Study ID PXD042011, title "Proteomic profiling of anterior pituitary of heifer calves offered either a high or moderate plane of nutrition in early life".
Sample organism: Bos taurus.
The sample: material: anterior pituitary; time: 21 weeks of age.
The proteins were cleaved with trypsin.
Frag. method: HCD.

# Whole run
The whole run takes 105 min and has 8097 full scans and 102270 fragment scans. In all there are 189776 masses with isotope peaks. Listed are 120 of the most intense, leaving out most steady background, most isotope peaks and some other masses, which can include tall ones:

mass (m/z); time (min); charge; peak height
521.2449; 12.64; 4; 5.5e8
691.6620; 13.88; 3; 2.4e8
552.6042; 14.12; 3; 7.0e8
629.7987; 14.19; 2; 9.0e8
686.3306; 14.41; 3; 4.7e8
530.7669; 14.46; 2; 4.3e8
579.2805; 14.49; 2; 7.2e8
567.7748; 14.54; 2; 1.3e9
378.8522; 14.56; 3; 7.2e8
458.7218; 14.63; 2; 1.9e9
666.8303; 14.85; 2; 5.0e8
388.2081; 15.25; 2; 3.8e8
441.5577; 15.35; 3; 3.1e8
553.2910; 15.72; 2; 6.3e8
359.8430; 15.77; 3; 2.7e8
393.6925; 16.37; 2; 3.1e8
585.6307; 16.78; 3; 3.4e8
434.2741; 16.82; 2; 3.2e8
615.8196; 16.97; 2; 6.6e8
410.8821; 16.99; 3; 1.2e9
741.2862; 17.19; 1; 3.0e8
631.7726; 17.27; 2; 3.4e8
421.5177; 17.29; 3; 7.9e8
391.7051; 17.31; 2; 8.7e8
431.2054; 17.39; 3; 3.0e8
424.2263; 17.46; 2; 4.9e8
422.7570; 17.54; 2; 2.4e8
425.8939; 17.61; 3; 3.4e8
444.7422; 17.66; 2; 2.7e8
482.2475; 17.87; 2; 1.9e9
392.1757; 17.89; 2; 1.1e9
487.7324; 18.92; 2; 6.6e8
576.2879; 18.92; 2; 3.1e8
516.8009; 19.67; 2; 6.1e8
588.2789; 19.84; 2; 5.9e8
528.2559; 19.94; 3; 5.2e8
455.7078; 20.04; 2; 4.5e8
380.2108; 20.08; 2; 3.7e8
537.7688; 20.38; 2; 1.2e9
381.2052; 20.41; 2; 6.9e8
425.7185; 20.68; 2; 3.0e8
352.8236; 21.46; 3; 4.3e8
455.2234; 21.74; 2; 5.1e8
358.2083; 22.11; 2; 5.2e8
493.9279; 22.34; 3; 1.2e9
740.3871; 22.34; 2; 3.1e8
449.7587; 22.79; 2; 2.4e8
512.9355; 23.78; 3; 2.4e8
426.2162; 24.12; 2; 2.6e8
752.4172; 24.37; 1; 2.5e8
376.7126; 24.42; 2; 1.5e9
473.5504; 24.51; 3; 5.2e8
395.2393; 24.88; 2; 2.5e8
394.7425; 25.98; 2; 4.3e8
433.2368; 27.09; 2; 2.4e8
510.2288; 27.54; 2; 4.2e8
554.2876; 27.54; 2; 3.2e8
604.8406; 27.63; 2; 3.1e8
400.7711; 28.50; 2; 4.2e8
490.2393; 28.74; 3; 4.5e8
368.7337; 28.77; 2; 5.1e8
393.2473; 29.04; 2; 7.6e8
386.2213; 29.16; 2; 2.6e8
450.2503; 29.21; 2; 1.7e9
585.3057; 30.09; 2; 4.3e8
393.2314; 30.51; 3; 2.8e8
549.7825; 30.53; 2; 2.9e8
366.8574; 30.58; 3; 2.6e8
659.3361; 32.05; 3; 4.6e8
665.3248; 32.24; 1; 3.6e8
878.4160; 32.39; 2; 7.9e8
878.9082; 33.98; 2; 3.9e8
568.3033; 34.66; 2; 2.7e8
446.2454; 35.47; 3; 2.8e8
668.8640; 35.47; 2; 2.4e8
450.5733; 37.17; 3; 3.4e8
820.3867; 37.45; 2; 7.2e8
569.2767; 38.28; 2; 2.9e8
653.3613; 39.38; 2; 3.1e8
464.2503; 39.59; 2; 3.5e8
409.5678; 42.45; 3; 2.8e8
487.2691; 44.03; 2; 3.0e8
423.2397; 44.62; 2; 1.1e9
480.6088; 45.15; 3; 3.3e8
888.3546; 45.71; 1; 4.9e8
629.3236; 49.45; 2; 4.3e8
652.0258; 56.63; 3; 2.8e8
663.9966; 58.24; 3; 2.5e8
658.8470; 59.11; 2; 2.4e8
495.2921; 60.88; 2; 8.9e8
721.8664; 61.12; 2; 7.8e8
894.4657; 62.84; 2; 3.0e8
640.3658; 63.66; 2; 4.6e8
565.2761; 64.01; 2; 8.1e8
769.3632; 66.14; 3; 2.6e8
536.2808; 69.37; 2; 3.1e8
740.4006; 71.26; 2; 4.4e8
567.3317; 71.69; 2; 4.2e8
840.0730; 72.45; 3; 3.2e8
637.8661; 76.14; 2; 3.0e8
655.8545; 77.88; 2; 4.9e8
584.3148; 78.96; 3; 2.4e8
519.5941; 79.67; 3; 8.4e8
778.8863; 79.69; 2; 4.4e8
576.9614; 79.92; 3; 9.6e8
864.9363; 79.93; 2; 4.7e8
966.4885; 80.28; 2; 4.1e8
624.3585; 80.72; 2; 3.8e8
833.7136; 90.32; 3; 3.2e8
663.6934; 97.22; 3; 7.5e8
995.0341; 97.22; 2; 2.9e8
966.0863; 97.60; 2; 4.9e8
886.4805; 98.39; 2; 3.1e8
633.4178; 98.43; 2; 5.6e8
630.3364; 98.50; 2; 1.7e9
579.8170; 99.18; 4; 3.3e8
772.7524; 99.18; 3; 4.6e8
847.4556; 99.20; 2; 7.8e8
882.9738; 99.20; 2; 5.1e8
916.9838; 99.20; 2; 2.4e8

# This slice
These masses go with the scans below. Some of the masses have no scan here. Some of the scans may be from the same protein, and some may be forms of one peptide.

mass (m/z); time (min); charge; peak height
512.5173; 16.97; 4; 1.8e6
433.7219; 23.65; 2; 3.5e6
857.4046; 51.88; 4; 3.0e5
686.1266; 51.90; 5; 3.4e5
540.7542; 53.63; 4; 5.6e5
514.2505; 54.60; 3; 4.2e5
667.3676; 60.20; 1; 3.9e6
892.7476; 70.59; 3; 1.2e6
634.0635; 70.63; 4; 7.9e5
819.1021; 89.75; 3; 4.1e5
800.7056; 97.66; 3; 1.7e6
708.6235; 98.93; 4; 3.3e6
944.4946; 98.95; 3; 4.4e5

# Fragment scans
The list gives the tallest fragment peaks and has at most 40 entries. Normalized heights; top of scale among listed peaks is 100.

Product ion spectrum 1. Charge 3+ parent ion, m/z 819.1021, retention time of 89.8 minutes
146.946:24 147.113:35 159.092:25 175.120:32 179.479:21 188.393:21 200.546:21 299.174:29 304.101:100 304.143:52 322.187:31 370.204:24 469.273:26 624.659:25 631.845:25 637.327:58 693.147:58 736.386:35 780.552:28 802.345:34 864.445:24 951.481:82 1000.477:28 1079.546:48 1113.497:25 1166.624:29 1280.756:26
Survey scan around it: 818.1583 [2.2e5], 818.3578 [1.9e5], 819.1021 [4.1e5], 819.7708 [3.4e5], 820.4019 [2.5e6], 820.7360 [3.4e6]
Ion assignments: y1 at 175.12 | b3 at 299.17 | y2 at 322.19 | b4 at 370.20 | b5 at 469.27 | y5 at 637.33 | y6 at 736.39 | y7 at 864.45 | y8 at 951.48 | y9 at 1079.55 | b12 at 1166.62
Call: IANAVVQNLEGGPLQSQVSEVFR
Chance of being right: 99%

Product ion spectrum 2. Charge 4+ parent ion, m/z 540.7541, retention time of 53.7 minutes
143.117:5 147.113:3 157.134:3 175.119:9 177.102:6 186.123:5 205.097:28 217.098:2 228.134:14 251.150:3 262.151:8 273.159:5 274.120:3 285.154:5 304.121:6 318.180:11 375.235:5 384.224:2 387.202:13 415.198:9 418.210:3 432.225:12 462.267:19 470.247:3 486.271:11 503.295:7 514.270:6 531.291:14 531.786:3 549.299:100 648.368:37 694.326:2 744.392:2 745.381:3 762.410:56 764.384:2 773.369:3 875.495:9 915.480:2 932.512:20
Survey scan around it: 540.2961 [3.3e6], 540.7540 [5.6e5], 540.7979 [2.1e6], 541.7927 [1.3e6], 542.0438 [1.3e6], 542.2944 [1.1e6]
Ion assignments: y1 at 175.12 | b2 at 251.15 | y4 at 470.25 | b6-H2O at 694.33
Call: LHWSTSMPSGDAFSSVGTHR
Chance of being right: 60%
Probably mixed in: FGLNVSSISR (2+), giving b2 at 205.10 | y2 at 262.15 | b3 at 318.18 | y3 at 375.24 | b4 at 432.23 | y4 at 462.27 | b5 at 531.29 | y5 at 549.30 | y6 at 648.37 | y7 at 762.41 | y8 at 875.50 | y9 at 932.51

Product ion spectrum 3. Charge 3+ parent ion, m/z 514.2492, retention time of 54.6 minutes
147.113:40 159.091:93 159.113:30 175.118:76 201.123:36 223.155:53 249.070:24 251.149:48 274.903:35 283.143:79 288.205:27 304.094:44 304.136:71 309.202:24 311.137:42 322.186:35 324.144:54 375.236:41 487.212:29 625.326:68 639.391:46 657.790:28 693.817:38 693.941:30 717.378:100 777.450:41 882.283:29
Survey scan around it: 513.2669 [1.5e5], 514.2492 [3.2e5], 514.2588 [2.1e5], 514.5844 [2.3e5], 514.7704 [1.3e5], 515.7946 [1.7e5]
Ion assignments: Imm-W at 159.09 | y1 at 175.12 | y2 at 288.21 | b2 at 324.14 | y3 at 375.24 | b3 at 487.21 | y5 at 625.33
Call: WHYFQGPSYSLR
Chance of being right: 99%

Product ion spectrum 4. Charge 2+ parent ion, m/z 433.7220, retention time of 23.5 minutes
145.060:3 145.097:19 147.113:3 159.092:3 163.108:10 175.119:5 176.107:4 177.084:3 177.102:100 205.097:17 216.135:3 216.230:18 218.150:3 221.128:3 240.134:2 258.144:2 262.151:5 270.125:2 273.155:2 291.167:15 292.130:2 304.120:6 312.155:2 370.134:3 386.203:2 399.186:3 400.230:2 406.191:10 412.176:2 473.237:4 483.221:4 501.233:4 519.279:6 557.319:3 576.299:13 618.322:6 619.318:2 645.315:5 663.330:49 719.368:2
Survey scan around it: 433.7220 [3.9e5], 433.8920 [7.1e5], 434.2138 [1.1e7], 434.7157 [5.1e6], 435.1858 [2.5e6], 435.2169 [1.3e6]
Ion assignments: y1 at 175.12 | a2 at 221.13 | y2 at 262.15 | b4-NH3 at 473.24 | y5 at 618.32 | y6 at 719.37
Call: FTLQDSR
Chance of being right: 90%

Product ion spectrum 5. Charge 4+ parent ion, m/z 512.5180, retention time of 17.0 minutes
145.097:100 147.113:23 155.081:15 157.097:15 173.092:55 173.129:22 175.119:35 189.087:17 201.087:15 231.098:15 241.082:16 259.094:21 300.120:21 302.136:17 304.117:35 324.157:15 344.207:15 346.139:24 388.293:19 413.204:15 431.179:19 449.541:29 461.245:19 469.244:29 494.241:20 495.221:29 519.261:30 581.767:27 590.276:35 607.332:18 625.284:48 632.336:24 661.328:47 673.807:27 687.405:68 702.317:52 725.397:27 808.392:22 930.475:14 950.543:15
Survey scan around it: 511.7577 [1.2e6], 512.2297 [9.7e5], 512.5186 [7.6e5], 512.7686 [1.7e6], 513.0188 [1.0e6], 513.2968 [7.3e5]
Ion assignments: a2 at 145.10 | y1 at 147.11 | b2-H2O at 155.08 | b2 at 173.09 | int(PSD) at 300.12 | b3 at 302.14 | int(EPP) at 324.16 | y6++ at 344.21 | y3 at 388.29 | int(PSDL) at 413.20 | b4 at 431.18 | b9++ at 519.26 | int(PPQRQ) at 607.33 | b6 at 625.28 | y6 at 687.41
Call: TAEEPPQRQPPEPSDLKK
Chance of being right: 90%

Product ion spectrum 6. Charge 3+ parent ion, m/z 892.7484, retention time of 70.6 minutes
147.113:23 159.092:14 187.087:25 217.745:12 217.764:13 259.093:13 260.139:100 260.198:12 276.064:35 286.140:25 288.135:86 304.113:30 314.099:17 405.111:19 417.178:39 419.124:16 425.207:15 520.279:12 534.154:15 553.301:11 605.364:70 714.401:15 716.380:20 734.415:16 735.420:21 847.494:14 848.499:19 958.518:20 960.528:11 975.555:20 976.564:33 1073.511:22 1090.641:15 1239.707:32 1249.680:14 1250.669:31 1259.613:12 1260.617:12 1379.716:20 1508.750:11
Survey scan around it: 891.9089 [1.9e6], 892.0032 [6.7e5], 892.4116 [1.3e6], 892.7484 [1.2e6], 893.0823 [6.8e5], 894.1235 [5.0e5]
Ion assignments: y1 at 147.11 | Imm-W at 159.09 | a2 at 260.14 | b2 at 288.14 | b3 at 417.18 | y3 at 425.21 | y4 at 553.30 | y8 at 1073.51 | y10 at 1259.61 | y10 iso1 at 1260.62
Call: TWELANNMQEAQSVDEIYKYDK selected as M+1
Chance of being right: 90%

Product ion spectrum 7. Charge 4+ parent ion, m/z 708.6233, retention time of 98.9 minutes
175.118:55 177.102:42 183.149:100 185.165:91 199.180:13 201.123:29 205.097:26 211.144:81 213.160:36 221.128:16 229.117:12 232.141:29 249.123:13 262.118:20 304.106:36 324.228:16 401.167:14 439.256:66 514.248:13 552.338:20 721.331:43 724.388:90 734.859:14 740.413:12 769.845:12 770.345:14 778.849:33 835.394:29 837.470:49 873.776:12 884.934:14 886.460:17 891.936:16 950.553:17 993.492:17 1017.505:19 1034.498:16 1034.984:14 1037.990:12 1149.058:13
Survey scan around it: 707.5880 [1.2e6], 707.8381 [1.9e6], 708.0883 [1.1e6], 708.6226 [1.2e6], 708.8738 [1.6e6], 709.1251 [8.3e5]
Ion assignments: y1 at 175.12 | a2 at 185.17 | b2 at 213.16 | int(PLL) at 324.23 | int(DIGD) at 401.17 | int(PLLD) at 439.26 | int(PLLDI) at 552.34 | y12++ at 721.33 | y13-H2O++ at 769.85 | y13-NH3++ at 770.35 | y13++ at 778.85 | y14++ at 835.39 | y23+++ at 873.78 | b24+++ at 886.46 | y15++ at 891.94 | y18++ at 1034.50
Call: LVPLLDIGDIIIDGGNSEYRDTMRR
Chance of being right: 90%

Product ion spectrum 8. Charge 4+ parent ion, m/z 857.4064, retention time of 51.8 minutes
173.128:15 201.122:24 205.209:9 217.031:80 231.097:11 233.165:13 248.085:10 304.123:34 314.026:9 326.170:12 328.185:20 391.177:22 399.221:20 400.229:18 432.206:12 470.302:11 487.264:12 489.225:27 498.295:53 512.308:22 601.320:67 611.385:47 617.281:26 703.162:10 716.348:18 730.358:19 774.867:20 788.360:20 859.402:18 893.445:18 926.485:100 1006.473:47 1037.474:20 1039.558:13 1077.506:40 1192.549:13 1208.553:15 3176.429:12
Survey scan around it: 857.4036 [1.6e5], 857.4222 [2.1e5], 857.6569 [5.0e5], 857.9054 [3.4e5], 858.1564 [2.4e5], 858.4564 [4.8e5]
Ion assignments: int(PID) at 326.17 | y3 at 391.18 | y5 at 601.32 | y6 at 730.36 | b14++ at 774.87 | y7 at 859.40 | b7 at 893.45 | y8 at 1006.47 | y9 at 1077.51 | y10 at 1208.55
Call: VRHFSEHPGTSQANVQAAATEMAFEEPIDEK
Chance of being right: 90%

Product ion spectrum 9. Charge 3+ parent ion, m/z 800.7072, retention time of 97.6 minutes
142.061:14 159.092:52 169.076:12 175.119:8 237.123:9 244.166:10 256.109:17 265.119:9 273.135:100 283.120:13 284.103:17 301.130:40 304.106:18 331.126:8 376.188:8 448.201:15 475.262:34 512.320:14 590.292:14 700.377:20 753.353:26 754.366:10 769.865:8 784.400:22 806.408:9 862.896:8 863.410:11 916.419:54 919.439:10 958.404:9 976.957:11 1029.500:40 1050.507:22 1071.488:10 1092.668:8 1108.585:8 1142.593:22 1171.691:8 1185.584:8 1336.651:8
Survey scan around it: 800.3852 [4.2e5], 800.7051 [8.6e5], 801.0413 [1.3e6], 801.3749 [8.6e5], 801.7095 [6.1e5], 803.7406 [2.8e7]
Ion assignments: Imm-W at 159.09 | y1 at 175.12 | a2 at 273.14 | b2-H2O at 283.12 | b2-NH3 at 284.10 | b2 at 301.13 | int(FDL) at 376.19 | b3 at 448.20 | y4 at 475.26 | y5 at 590.29 | y6 at 753.35 | y13++ at 769.87 | y14++ at 862.90 | y7 at 916.42 | y15++ at 919.44 | y16++ at 976.96 | y8 at 1029.50 | y17++ at 1050.51 | y9 at 1142.59 | y11 at 1336.65
Call: NWFDLWSDGHLIYYDAQTR
Chance of being right: 99%

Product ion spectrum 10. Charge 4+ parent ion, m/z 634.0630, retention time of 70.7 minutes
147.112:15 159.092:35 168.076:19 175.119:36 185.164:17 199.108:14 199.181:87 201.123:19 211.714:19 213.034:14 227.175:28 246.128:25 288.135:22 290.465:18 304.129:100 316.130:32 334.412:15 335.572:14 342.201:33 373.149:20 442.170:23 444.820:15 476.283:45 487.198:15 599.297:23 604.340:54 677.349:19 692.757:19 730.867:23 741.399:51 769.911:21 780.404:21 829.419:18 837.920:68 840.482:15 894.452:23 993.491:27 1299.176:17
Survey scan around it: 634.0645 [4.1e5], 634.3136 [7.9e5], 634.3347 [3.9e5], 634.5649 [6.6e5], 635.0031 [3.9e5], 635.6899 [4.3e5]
Ion assignments: Imm-W at 159.09 | b2-H2O at 168.08 | y1 at 175.12 | b3-NH3 at 316.13 | b4-NH3 at 373.15 | y4 at 476.28 | b5-NH3 at 487.20 | y5 at 604.34 | y18+++ at 677.35 | y6 at 741.40 | y13++ at 769.91 | y14-H2O++ at 829.42 | y7 at 840.48 | y15-NH3++ at 894.45
Call: QGFGNPAGEHWLGNEVVHQLTSR
Chance of being right: 90%

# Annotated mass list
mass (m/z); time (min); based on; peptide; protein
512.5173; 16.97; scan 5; TAEEPPQRQPPEPSDLKK; HTATSF1
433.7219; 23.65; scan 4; FTLQDSR; Pleckstrin homology domain containing B2 (A0AAA9SE11)
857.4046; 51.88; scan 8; VRHFSEHPGTSQANVQAAATEMAFEEPIDEK; HTATSF1
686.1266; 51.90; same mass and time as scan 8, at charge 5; VRHFSEHPGTSQANVQAAATEMAFEEPIDEK; HTATSF1
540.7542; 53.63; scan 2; LHWSTSMPSGDAFSSVGTHR (uncertain); CERT1, if the peptide is right
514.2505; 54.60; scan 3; WHYFQGPSYSLR; ANGPT4
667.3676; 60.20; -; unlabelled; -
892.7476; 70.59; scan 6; TWELANNMQEAQSVDEIYKYDK selected as M+1; COPS5
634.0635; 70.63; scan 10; QGFGNPAGEHWLGNEVVHQLTSR; ANGPT4
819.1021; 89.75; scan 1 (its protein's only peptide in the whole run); IANAVVQNLEGGPLQSQVSEVFR; PPP6R2 (rests on one peptide)
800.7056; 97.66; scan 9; NWFDLWSDGHLIYYDAQTR; Pleckstrin homology domain containing B2 (A0AAA9SE11)
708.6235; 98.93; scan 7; LVPLLDIGDIIIDGGNSEYRDTMRR; PGD
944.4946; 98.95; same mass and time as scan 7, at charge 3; LVPLLDIGDIIIDGGNSEYRDTMRR; PGD

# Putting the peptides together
- Scans 3 and 10: 2 peptides of Angiopoietin-4 (ANGPT4, Q24K15). These scans cover residues 346-368 and 476-487 of its 498 residues.
- Scans 4 and 9: 2 peptides of Pleckstrin homology domain containing B2 (LOC132345923, A0AAA9SE11). These scans cover residues 22-40 and 133-139 of its 253 residues.
- Scans 5 and 8: 2 peptides of 17S U2 SnRNP complex component HTATSF1 (HTATSF1, A0A3Q1ML81). These scans cover residues 96-113 and 399-429 of its 773 residues.